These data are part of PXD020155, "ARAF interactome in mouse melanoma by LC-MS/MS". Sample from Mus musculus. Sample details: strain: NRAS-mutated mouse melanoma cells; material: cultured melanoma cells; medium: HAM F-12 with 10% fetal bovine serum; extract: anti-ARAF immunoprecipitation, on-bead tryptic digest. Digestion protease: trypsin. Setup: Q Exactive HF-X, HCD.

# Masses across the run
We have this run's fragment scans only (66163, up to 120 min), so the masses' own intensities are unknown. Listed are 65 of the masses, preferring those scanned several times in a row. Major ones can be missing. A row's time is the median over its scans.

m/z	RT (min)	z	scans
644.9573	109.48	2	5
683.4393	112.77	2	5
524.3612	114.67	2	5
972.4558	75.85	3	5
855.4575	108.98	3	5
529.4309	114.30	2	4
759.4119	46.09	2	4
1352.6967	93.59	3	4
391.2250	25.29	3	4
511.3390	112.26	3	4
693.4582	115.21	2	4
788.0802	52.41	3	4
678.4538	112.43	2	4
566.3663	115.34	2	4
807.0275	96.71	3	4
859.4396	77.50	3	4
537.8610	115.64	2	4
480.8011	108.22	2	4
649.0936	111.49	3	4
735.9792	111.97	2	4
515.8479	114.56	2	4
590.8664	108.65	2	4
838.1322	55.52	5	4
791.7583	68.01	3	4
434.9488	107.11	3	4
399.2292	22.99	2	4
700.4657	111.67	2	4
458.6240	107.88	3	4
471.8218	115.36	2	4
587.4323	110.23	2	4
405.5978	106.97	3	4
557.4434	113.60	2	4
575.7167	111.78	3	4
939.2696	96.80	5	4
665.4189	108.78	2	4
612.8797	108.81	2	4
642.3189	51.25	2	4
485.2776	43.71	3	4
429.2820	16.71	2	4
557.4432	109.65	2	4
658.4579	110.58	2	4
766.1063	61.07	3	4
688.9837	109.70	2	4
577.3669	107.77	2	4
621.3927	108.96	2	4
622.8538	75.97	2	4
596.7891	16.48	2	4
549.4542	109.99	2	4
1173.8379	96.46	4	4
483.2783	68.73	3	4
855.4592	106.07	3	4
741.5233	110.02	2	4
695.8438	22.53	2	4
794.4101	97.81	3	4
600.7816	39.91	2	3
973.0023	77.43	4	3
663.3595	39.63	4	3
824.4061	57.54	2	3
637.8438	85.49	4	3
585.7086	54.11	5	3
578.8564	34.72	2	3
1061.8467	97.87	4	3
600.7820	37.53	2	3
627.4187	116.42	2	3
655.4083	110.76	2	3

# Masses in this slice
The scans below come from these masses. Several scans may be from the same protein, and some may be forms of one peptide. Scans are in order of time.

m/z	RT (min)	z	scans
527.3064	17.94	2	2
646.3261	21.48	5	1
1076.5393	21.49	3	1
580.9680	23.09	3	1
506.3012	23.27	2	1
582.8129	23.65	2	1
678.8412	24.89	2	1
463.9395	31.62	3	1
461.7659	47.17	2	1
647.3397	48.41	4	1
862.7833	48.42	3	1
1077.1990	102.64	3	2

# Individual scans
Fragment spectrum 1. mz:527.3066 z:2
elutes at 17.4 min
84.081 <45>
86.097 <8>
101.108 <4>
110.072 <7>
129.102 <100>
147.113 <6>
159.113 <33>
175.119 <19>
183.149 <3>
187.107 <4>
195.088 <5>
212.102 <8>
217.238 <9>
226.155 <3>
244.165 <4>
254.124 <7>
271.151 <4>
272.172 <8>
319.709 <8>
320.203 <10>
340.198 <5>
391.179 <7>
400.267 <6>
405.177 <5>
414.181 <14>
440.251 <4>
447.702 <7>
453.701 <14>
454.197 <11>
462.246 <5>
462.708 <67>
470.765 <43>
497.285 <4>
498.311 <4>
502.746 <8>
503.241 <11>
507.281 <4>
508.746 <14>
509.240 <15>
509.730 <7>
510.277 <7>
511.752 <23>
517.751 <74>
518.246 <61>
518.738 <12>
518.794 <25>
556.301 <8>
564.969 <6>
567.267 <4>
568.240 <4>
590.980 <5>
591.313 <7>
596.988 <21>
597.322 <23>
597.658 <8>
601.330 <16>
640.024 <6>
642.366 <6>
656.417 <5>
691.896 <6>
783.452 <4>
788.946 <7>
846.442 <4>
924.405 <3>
Peak identities: 175.119 y1 +R; 556.301 y4 +PHF; 783.452 y6 +VK; 271.151 b2 +NR; 498.311 b4 +VK; 440.251 b7²⁺ +PHF; 254.124 b2-NH3; 518.794 precursor-NH3²⁺; 84.081 Imm-K-NH3; 101.108 Imm-K; 110.072 Imm-H
Ranked matches:
#1 NRVKPHFR, probability 0.80
Protein: La-related protein 4 (Larp4, Q8BWW4), if the peptide is right

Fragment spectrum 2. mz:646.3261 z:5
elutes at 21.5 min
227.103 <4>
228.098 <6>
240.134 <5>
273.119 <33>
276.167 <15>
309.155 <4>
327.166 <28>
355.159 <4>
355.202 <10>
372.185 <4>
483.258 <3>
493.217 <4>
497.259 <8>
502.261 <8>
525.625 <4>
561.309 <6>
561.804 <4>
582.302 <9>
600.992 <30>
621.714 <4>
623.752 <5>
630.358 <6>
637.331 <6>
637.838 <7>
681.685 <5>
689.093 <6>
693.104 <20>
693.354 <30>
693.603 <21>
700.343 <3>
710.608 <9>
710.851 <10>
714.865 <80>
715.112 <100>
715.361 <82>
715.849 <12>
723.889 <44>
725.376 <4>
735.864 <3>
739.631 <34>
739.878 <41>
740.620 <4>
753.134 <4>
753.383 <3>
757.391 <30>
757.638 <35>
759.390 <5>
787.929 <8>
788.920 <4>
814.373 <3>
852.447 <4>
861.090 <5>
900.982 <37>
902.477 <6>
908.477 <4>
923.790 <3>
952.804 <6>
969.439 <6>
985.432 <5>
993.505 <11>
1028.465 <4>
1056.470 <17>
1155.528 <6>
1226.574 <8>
Peak identities: 276.167 y2 +TR; 502.261 y4 +PE; 630.358 y5 +K; 759.390 y6 +E; 993.505 y8 +PH; 497.259 y8²⁺; 561.309 y9²⁺ +K; 723.889 y12²⁺ +PVE; 787.929 y13²⁺ +K; 525.625 y13³⁺; 852.447 y14²⁺ +E; 900.982 y15²⁺ +P; 600.992 y15³⁺; 681.685 y18³⁺ +NGA; 923.790 y24³⁺; 952.804 y25³⁺ +S; 273.119 b3 +SNA; 372.185 b4 +V; 355.159 b4-NH3; 1226.574 b23-NH3²⁺
Ranked matches:
#1 SNAVSPTRNEENGAPEKPVEKPHEKPETR, probability 0.99
Protein: La-related protein 4 (Larp4, Q8BWW4)

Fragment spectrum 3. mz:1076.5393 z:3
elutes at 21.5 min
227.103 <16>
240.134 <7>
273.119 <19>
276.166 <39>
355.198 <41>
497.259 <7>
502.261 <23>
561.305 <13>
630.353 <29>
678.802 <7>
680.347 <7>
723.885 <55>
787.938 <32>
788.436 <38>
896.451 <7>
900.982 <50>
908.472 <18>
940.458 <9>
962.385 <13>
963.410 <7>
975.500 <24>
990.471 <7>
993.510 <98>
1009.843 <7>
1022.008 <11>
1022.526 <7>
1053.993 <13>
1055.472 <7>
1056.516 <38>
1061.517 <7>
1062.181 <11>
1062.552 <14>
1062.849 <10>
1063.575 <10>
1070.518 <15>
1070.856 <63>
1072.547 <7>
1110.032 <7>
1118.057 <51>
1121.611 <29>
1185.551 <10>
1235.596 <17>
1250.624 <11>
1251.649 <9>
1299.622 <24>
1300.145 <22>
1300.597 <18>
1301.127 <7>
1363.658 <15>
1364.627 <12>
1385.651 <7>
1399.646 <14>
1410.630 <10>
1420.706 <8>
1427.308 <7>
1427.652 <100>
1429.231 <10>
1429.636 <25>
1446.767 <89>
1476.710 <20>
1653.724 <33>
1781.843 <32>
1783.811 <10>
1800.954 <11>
The same neutral mass as scan 2, at another charge and at about the same time. The peaks in common include that scan's y4, y5, y8, y8²⁺, y9²⁺, y12²⁺, y13²⁺ and y15²⁺.
Peak identities: 276.166 y2 +TR; 502.261 y4 +PE; 630.353 y5 +K; 896.451 y7 +HE; 993.510 y8 +P; 497.259 y8²⁺; 1121.611 y9 +K; 561.305 y9²⁺; 1250.624 y10 +E; 1446.767 y12 +PV; 723.885 y12²⁺; 787.938 y13²⁺ +K; 1800.954 y15 +PE; 900.982 y15²⁺; 273.119 b3 +SNA; 1056.516 b10; 1185.551 b11 +E; 678.802 b13²⁺ +NG; 1427.652 b14 +A; 1653.724 b16 +PE; 1781.843 b17 +K; 1053.993 b20²⁺ +PVE; 1118.057 b21²⁺ +K; 1299.622 b24²⁺ +PHE; 1363.658 b25²⁺ +K; 1476.710 b27²⁺ +PE; 975.500 y8-H2O; 1410.630 b14-NH3; 1399.646 a14; 1070.518 precursor-H2O³⁺; 1070.856 precursor-NH3³⁺; 227.103 PE internal; 355.198 PEK internal; 788.436 y13²⁺+i
Ranked matches:
#1 SNAVSPTRNEENGAPEKPVEKPHEKPETR, probability 0.99
Protein: La-related protein 4 (Larp4, Q8BWW4)

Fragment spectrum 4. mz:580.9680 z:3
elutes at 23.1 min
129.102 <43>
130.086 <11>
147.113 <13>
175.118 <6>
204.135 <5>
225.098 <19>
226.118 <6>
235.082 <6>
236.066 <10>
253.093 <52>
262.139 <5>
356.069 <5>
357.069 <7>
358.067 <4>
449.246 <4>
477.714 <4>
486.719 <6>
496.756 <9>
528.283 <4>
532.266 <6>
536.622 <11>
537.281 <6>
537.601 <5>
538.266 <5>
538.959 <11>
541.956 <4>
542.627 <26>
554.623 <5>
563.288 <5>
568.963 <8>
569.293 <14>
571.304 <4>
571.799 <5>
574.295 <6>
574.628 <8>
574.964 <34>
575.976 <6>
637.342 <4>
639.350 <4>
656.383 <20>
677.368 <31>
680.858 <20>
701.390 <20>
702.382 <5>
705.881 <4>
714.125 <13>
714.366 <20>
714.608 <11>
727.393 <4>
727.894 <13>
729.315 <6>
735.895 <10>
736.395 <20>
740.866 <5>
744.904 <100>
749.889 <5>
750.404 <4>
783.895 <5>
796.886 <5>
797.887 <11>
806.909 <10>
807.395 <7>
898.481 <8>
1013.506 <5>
Peak identities: 147.113 y1 +K; 204.135 y2 +G; 656.383 y7; 701.390 y14²⁺; 744.904 y15²⁺ +S; 542.627 y16³⁺ +H; 253.093 b2 +DH; 486.719 b9²⁺; 797.887 b16²⁺; 129.102 y1-H2O; 130.086 y1-NH3; 639.350 y7-NH3; 735.895 y15-H2O²⁺; 736.395 y15-NH3²⁺; 235.082 b2-H2O; 477.714 b9-H2O²⁺; 225.098 a2; 574.964 precursor-H2O³⁺
Ranked matches:
#1 DHSGFRGNTIPRGAAGK, probability 0.90
Protein: La-related protein 4 (Larp4, Q8BWW4)

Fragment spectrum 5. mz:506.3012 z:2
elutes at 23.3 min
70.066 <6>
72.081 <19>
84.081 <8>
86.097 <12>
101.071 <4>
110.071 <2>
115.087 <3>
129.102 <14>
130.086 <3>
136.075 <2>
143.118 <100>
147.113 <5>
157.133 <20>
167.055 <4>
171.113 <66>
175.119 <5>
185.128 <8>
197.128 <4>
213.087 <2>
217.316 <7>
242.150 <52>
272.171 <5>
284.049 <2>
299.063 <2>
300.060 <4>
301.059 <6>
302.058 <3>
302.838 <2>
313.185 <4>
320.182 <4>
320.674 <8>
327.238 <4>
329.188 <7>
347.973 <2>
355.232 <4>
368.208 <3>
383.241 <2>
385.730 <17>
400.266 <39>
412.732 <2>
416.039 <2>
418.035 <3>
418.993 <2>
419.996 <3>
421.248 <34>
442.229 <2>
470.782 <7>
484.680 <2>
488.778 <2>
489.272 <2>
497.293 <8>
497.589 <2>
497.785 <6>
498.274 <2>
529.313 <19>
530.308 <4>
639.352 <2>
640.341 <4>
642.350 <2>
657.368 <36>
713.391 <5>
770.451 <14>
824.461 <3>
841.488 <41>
Peak identities: 147.113 y1 +K; 400.266 y3 +PR; 529.313 y4 +E; 657.368 y5 +Q; 329.188 y5²⁺; 770.451 y6 +L; 385.730 y6²⁺; 841.488 y7 +A; 421.248 y7²⁺; 470.782 y8²⁺ +V; 171.113 b2 +AV; 242.150 b3 +A; 355.232 b4 +L; 129.102 y1-H2O; 130.086 y1-NH3; 383.241 y3-NH3; 639.352 y5-H2O; 640.341 y5-NH3; 320.182 y5-H2O²⁺; 320.674 y5-NH3²⁺; 824.461 y7-NH3; 412.732 y7-NH3²⁺; 143.118 a2; 327.238 a4; 497.293 precursor-H2O²⁺; 497.785 precursor-NH3²⁺; 157.133 AL-CO internal; 185.128 AL internal; 313.185 ALQ internal; 442.229 ALQE internal; 70.066 Imm-P; 72.081 Imm-V; 84.081 Imm-K-NH3; 86.097 Imm-L/I; 101.071 Imm-Q
Ranked matches:
#1 AVALQEPRK, probability 0.99
Protein: La-related protein 4 (Larp4, Q8BWW4)

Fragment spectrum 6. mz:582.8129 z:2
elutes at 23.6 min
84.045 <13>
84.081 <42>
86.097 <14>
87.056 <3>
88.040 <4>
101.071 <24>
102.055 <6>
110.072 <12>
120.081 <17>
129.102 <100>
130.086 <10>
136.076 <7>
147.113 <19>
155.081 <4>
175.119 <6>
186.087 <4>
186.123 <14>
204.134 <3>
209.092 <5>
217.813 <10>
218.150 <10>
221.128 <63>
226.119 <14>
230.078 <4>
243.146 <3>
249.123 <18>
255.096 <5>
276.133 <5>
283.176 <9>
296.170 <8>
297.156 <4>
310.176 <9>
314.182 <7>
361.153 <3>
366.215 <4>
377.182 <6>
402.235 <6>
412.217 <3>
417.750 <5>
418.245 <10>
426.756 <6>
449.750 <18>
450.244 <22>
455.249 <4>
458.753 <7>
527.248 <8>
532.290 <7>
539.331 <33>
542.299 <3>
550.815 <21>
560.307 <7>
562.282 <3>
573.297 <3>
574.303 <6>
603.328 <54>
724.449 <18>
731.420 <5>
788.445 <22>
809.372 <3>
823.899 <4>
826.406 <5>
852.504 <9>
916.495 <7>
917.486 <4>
Peak identities: 175.119 y1 +R; 603.328 y5; 731.420 y6 +K; 366.215 y6²⁺; 788.445 y7 +G; 916.495 y8 +Q; 458.753 y8²⁺; 532.290 y9²⁺ +F; 249.123 b2 +TF; 377.182 b3 +Q; 539.331 y5-CH4SO; 724.449 y7-CH4SO; 852.504 y8-CH4SO; 426.756 y8-CH4SO²⁺; 450.244 y8-NH3²⁺; 221.128 a2; 550.815 precursor-CH4SO²⁺; 574.303 precursor-NH3²⁺; 283.176 GKP internal; 314.182 QGK internal; 84.045 Imm-Q-NH3; 84.081 Imm-K-NH3; 86.097 Imm-L/I; 101.071 Imm-Q; 120.081 Imm-F
Ranked matches:
#1 TFQGKPIM(ox)AR, probability 0.99
Protein: La-related protein 4 (Larp4, Q8BWW4)

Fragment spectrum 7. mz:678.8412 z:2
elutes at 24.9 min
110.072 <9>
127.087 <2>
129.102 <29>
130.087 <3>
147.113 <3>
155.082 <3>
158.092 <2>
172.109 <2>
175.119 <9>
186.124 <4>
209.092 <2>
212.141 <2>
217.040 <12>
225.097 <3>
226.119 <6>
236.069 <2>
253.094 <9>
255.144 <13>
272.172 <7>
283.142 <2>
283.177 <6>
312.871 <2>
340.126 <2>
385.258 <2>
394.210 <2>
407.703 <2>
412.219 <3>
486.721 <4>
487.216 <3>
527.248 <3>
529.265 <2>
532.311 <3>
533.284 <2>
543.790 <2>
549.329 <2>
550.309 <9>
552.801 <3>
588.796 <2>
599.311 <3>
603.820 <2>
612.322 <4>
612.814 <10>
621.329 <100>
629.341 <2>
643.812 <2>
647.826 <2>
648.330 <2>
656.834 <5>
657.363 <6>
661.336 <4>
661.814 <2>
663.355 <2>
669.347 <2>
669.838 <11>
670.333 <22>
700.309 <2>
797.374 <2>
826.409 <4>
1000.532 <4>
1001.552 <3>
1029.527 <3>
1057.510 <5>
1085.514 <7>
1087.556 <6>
Relative to scan 4, the neutral mass is about 384.21 Da lighter. The peaks in common include that scan's b2 and b9²⁺. Moved by the same mass, divided by the ion's charge: that scan's y7 to 272.172 (y2 here), y15²⁺ to 552.801 (y10²⁺ here).
Peak identities: 175.119 y1 +R; 272.172 y2 +P; 385.258 y3 +I; 657.363 y6 +GNT; 552.801 y10²⁺; 621.329 y11²⁺ +H; 253.094 b2 +DH; 340.126 b3 +S; 486.721 b9²⁺; 1085.514 b10 +I; 158.092 y1-NH3; 255.144 y2-NH3; 1000.532 y9-NH3; 543.790 y10-H2O²⁺; 612.322 y11-H2O²⁺; 612.814 y11-NH3²⁺; 225.097 a2; 669.838 precursor-H2O²⁺; 670.333 precursor-NH3²⁺; 110.072 Imm-H
Ranked matches:
#1 DHSGFRGNTIPR, probability 0.99
Protein: La-related protein 4 (Larp4, Q8BWW4)

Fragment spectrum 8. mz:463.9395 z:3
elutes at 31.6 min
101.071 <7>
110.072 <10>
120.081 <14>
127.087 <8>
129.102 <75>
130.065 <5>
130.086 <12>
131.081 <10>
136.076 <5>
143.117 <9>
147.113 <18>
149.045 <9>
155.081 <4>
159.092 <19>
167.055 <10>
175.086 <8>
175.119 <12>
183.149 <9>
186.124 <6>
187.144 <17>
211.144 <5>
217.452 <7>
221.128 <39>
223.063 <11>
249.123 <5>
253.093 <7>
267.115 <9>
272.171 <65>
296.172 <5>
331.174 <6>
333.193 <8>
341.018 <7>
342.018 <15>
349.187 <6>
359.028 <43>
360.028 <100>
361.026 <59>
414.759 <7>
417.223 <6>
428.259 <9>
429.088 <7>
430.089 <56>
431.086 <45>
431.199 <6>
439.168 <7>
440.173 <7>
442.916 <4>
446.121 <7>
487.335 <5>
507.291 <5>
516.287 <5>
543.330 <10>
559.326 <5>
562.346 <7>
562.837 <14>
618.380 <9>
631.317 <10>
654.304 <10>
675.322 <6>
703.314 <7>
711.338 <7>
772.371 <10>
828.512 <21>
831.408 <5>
Peak identities: 147.113 y1 +K; 487.335 y4 +ARI; 618.380 y5 +M; 828.512 y7 +PI; 414.759 y7²⁺; 249.123 b2 +TF; 129.102 y1-H2O; 130.086 y1-NH3; 562.837 y10-NH3²⁺; 221.128 a2; 349.187 a3; 101.071 Imm-Q; 120.081 Imm-F
Ranked matches:
#1 TFQGKPIMARIK, probability 0.90
Protein: La-related protein 4 (Larp4, Q8BWW4)

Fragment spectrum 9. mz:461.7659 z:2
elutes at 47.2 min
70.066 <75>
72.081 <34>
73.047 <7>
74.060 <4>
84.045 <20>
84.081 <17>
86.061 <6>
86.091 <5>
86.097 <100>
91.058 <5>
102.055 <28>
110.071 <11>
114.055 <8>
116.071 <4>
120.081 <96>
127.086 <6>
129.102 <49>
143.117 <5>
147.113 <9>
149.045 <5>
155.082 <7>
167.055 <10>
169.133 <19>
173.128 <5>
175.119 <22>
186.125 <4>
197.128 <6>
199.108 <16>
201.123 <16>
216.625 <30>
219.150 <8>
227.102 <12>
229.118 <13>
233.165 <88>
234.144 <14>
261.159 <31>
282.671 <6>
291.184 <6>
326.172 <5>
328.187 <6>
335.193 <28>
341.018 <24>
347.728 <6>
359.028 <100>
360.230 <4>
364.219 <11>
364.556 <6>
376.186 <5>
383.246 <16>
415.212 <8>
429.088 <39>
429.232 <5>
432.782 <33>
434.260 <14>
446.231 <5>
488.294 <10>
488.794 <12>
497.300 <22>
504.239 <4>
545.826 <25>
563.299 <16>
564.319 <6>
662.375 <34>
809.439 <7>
Peak identities: 147.113 y1 +K; 234.144 y2 +S; 335.193 y3 +T; 434.260 y4 +V; 563.299 y5 +E; 662.375 y6 +V; 809.439 y7 +F; 261.159 b2 +LF; 360.230 b3 +V; 129.102 y1-H2O; 233.165 a2; 328.187 VEV internal; 376.186 FVE internal; 429.232 VEVT internal; 72.081 Imm-V; 74.060 Imm-T; 84.045 Imm-E-H2O; 84.081 Imm-K-NH3; 86.097 Imm-L/I; 102.055 Imm-E; 120.081 Imm-F
Ranked matches:
#1 LFVEVTSK, probability 0.99
Protein: La-related protein 4 (Larp4, Q8BWW4)

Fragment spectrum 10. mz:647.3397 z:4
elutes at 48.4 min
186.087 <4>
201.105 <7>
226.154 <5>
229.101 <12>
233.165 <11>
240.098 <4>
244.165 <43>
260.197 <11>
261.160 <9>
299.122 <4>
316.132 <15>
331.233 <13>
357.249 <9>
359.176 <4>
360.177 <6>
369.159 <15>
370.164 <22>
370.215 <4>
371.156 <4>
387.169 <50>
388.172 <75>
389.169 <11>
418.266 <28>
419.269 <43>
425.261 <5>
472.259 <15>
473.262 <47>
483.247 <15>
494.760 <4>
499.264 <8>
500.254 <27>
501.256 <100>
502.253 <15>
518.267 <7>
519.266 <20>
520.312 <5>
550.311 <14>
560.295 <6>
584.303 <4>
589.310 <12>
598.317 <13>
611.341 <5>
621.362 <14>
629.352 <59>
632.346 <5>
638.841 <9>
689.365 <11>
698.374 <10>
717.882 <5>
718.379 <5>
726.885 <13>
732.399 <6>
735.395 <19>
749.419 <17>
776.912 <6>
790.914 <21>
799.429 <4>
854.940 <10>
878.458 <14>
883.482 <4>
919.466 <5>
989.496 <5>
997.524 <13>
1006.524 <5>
Peak identities: 244.165 y2 +PK; 357.249 y3 +L; 520.312 y4 +Y; 621.362 y5 +T; 749.419 y6 +Q; 878.458 y7 +E; 1006.524 y8 +Q; 261.160 b2 +IF; 883.482 b7; 997.524 b8 +N; 499.264 b8²⁺; 598.317 b10²⁺ +PT; 698.374 b12²⁺ +VT; 726.885 b13²⁺ +G; 790.914 b14²⁺ +Q; 854.940 b15²⁺ +Q; 919.466 b16²⁺ +E; 226.154 y2-H2O; 732.399 y6-NH3; 989.496 y8-NH3; 494.760 y8-H2O²⁺; 589.310 b10-H2O²⁺; 638.841 b11-H2O²⁺; 689.365 b12-H2O²⁺; 717.882 b13-H2O²⁺; 718.379 b13-NH3²⁺; 233.165 a2; 584.303 PTVTGQ internal
Ranked matches:
#1 IFLSERHNPTVTGQQEQTYLPK, probability 0.99
Protein: La-related protein 4 (Larp4, Q8BWW4)

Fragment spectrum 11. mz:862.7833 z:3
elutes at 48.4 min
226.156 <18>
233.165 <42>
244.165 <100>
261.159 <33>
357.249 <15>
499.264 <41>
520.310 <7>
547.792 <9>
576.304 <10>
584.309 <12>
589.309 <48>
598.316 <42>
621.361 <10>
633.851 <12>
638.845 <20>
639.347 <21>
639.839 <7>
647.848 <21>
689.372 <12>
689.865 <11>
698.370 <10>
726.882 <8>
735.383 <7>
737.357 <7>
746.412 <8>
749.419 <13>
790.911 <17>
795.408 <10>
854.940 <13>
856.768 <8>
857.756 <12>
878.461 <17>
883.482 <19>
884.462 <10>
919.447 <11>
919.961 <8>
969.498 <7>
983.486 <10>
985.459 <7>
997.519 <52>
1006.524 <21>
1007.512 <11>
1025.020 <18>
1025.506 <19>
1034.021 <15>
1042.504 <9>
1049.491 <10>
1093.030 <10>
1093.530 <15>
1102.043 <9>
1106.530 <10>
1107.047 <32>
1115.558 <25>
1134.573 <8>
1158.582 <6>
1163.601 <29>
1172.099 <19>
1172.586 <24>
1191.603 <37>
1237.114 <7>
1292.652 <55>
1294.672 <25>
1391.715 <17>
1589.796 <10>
Same neutral mass as scan 10, at another charge and at about the same time. Recurring here: that scan's b16²⁺, y2, y3, y4, y5, y6, y7 and y8.
Peak identities: 244.165 y2 +PK; 357.249 y3 +L; 520.310 y4 +Y; 621.361 y5 +T; 749.419 y6 +Q; 878.461 y7 +E; 1006.524 y8 +Q; 1134.573 y9 +Q; 1191.603 y10 +G; 1292.652 y11 +T; 1391.715 y12 +V; 1589.796 y14 +PT; 795.408 y14²⁺; 1107.047 y19²⁺; 1163.601 y20²⁺ +L; 1237.114 y21²⁺ +F; 261.159 b2 +IF; 746.412 b6; 883.482 b7 +H; 997.519 b8 +N; 499.264 b8²⁺; 547.792 b9²⁺ +P; 598.316 b10²⁺ +T; 1294.672 b11 +V; 647.848 b11²⁺; 698.370 b12²⁺ +T; 726.882 b13²⁺ +G; 790.911 b14²⁺ +Q; 854.940 b15²⁺ +Q; 919.447 b16²⁺ +E; 983.486 b17²⁺ +Q; 1034.021 b18²⁺ +T; 1115.558 b19²⁺ +Y; 1172.099 b20²⁺ +L; 226.156 y2-H2O; 589.309 b10-H2O²⁺; 638.845 b11-H2O²⁺; 639.347 b11-NH3²⁺; 689.372 b12-H2O²⁺; 689.865 b12-NH3²⁺; 1025.020 b18-H2O²⁺; 1025.506 b18-NH3²⁺; 1106.530 b19-H2O²⁺; 233.165 a2; 856.768 precursor-H2O³⁺
Ranked matches:
#1 IFLSERHNPTVTGQQEQTYLPK, probability 0.99
Protein: La-related protein 4 (Larp4, Q8BWW4)

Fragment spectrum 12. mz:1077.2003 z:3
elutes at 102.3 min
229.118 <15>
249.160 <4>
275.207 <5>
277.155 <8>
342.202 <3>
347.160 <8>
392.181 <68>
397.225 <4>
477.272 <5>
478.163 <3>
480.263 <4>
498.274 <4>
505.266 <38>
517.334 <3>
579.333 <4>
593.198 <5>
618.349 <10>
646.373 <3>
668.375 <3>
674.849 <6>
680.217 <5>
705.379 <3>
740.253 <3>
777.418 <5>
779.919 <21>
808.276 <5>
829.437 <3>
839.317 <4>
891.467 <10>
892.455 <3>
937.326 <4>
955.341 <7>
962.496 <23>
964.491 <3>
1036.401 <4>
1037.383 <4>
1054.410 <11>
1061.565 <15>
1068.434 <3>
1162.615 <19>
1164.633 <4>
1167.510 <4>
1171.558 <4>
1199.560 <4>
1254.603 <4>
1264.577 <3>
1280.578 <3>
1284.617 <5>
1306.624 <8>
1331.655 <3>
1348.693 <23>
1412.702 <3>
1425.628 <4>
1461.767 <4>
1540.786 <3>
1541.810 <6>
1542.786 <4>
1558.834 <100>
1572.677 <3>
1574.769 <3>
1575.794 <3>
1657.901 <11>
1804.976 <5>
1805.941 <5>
Peak identities: 275.207 y2 +KK; 517.334 y4 +EI; 646.373 y5 +E; 777.418 y6 +M; 891.467 y7 +N; 962.496 y8 +A; 1061.565 y9 +V; 1162.615 y10 +T; 1348.693 y11 +W; 674.849 y11²⁺; 1461.767 y12 +I; 1558.834 y13 +P; 779.919 y13²⁺; 1657.901 y14 +V; 1804.976 y15 +F; 1306.624 y22²⁺; 229.118 b2 +DL; 392.181 b3 +Y; 505.266 b4 +L; 618.349 b5 +I; 705.379 b6 +S; 1425.628 b12; 1572.677 b13 +F; 1331.655 y11-NH3; 1541.810 y13-NH3; 1254.603 y21-NH3²⁺; 477.272 a4; 249.160 LY-CO internal; 277.155 LY internal; 397.225 PIW internal; 478.163 SQM(ox)D internal; 498.274 PIWT internal; 668.375 PIWTVA internal
Ranked matches:
#1 DLYLISQM(ox)DSDQFVPIWTVANMEEIKK, probability 0.99
Protein: La-related protein 4 (Larp4, Q8BWW4)

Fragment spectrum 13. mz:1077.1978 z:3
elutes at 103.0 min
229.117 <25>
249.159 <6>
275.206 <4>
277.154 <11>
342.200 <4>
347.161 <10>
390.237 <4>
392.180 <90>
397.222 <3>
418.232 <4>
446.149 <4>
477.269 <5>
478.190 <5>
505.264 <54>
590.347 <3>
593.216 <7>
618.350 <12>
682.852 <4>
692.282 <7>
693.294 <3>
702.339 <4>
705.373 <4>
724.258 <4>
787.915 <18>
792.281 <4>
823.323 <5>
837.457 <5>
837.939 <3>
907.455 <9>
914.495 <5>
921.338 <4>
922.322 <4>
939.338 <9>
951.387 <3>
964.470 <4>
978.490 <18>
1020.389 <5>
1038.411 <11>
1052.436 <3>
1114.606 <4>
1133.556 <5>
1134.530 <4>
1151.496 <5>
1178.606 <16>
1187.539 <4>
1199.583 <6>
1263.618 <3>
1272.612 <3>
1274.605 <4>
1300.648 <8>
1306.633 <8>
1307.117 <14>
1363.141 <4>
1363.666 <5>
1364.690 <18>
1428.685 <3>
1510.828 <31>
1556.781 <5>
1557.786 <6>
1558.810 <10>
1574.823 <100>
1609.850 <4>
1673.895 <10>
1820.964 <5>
Same precursor as scan 12. A modification may sit on another residue here, which would move the fragments between the two sites. Shared peaks include scan 12's b2, b3, b4, b5, b6, y2 and y22²⁺.
Peak identities: 275.206 y2 +KK; 907.455 y7; 978.490 y8 +A; 1178.606 y10 +TV; 1364.690 y11 +W; 682.852 y11²⁺; 1574.823 y13 +PI; 787.915 y13²⁺; 1673.895 y14 +V; 837.457 y14²⁺; 1820.964 y15 +F; 1133.556 y19²⁺; 1306.633 y22²⁺ +SQM; 1363.141 y23²⁺ +I; 1557.786 y26²⁺ +LYL; 229.117 b2 +DL; 392.180 b3 +Y; 505.264 b4 +L; 618.350 b5 +I; 705.373 b6 +S; 964.470 b8 +QM; 914.495 y8-CH4SO; 1114.606 y10-CH4SO; 1510.828 y13-CH4SO; 477.269 a4; 249.159 LY-CO internal; 277.154 LY internal; 390.237 LYL internal; 397.222 PIW internal; 446.149 DSDQ internal; 478.190 SDQF internal
Ranked matches:
#1 DLYLISQMDSDQFVPIWTVANM(ox)EEIKK, probability 0.99
Protein: La-related protein 4 (Larp4, Q8BWW4)

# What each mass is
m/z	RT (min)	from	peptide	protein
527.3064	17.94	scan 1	NRVKPHFR (uncertain)	Larp4, if the peptide is right
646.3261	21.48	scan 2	SNAVSPTRNEENGAPEKPVEKPHEKPETR	Larp4
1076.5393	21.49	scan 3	SNAVSPTRNEENGAPEKPVEKPHEKPETR	Larp4
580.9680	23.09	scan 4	DHSGFRGNTIPRGAAGK	Larp4
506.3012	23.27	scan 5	AVALQEPRK	Larp4
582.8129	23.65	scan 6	TFQGKPIM(ox)AR	Larp4
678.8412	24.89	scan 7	DHSGFRGNTIPR	Larp4
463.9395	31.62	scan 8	TFQGKPIMARIK	Larp4
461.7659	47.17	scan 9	LFVEVTSK	Larp4
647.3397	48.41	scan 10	IFLSERHNPTVTGQQEQTYLPK	Larp4
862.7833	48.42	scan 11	IFLSERHNPTVTGQQEQTYLPK	Larp4
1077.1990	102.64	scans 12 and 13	DLYLISQM(ox)DSDQFVPIWTVANMEEIKK	Larp4

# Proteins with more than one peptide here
- Scans 2, 3, 4, 5, 6, 7, 8, 9, 10, 11, 12 and 13: 9 peptides of La-related protein 4 (Larp4, Q8BWW4). These scans cover residues 3-10, 135-161, 257-268, 402-423, 603-611, 638-666 and 670-686 of its 719 residues. Scan 1 may belong here too.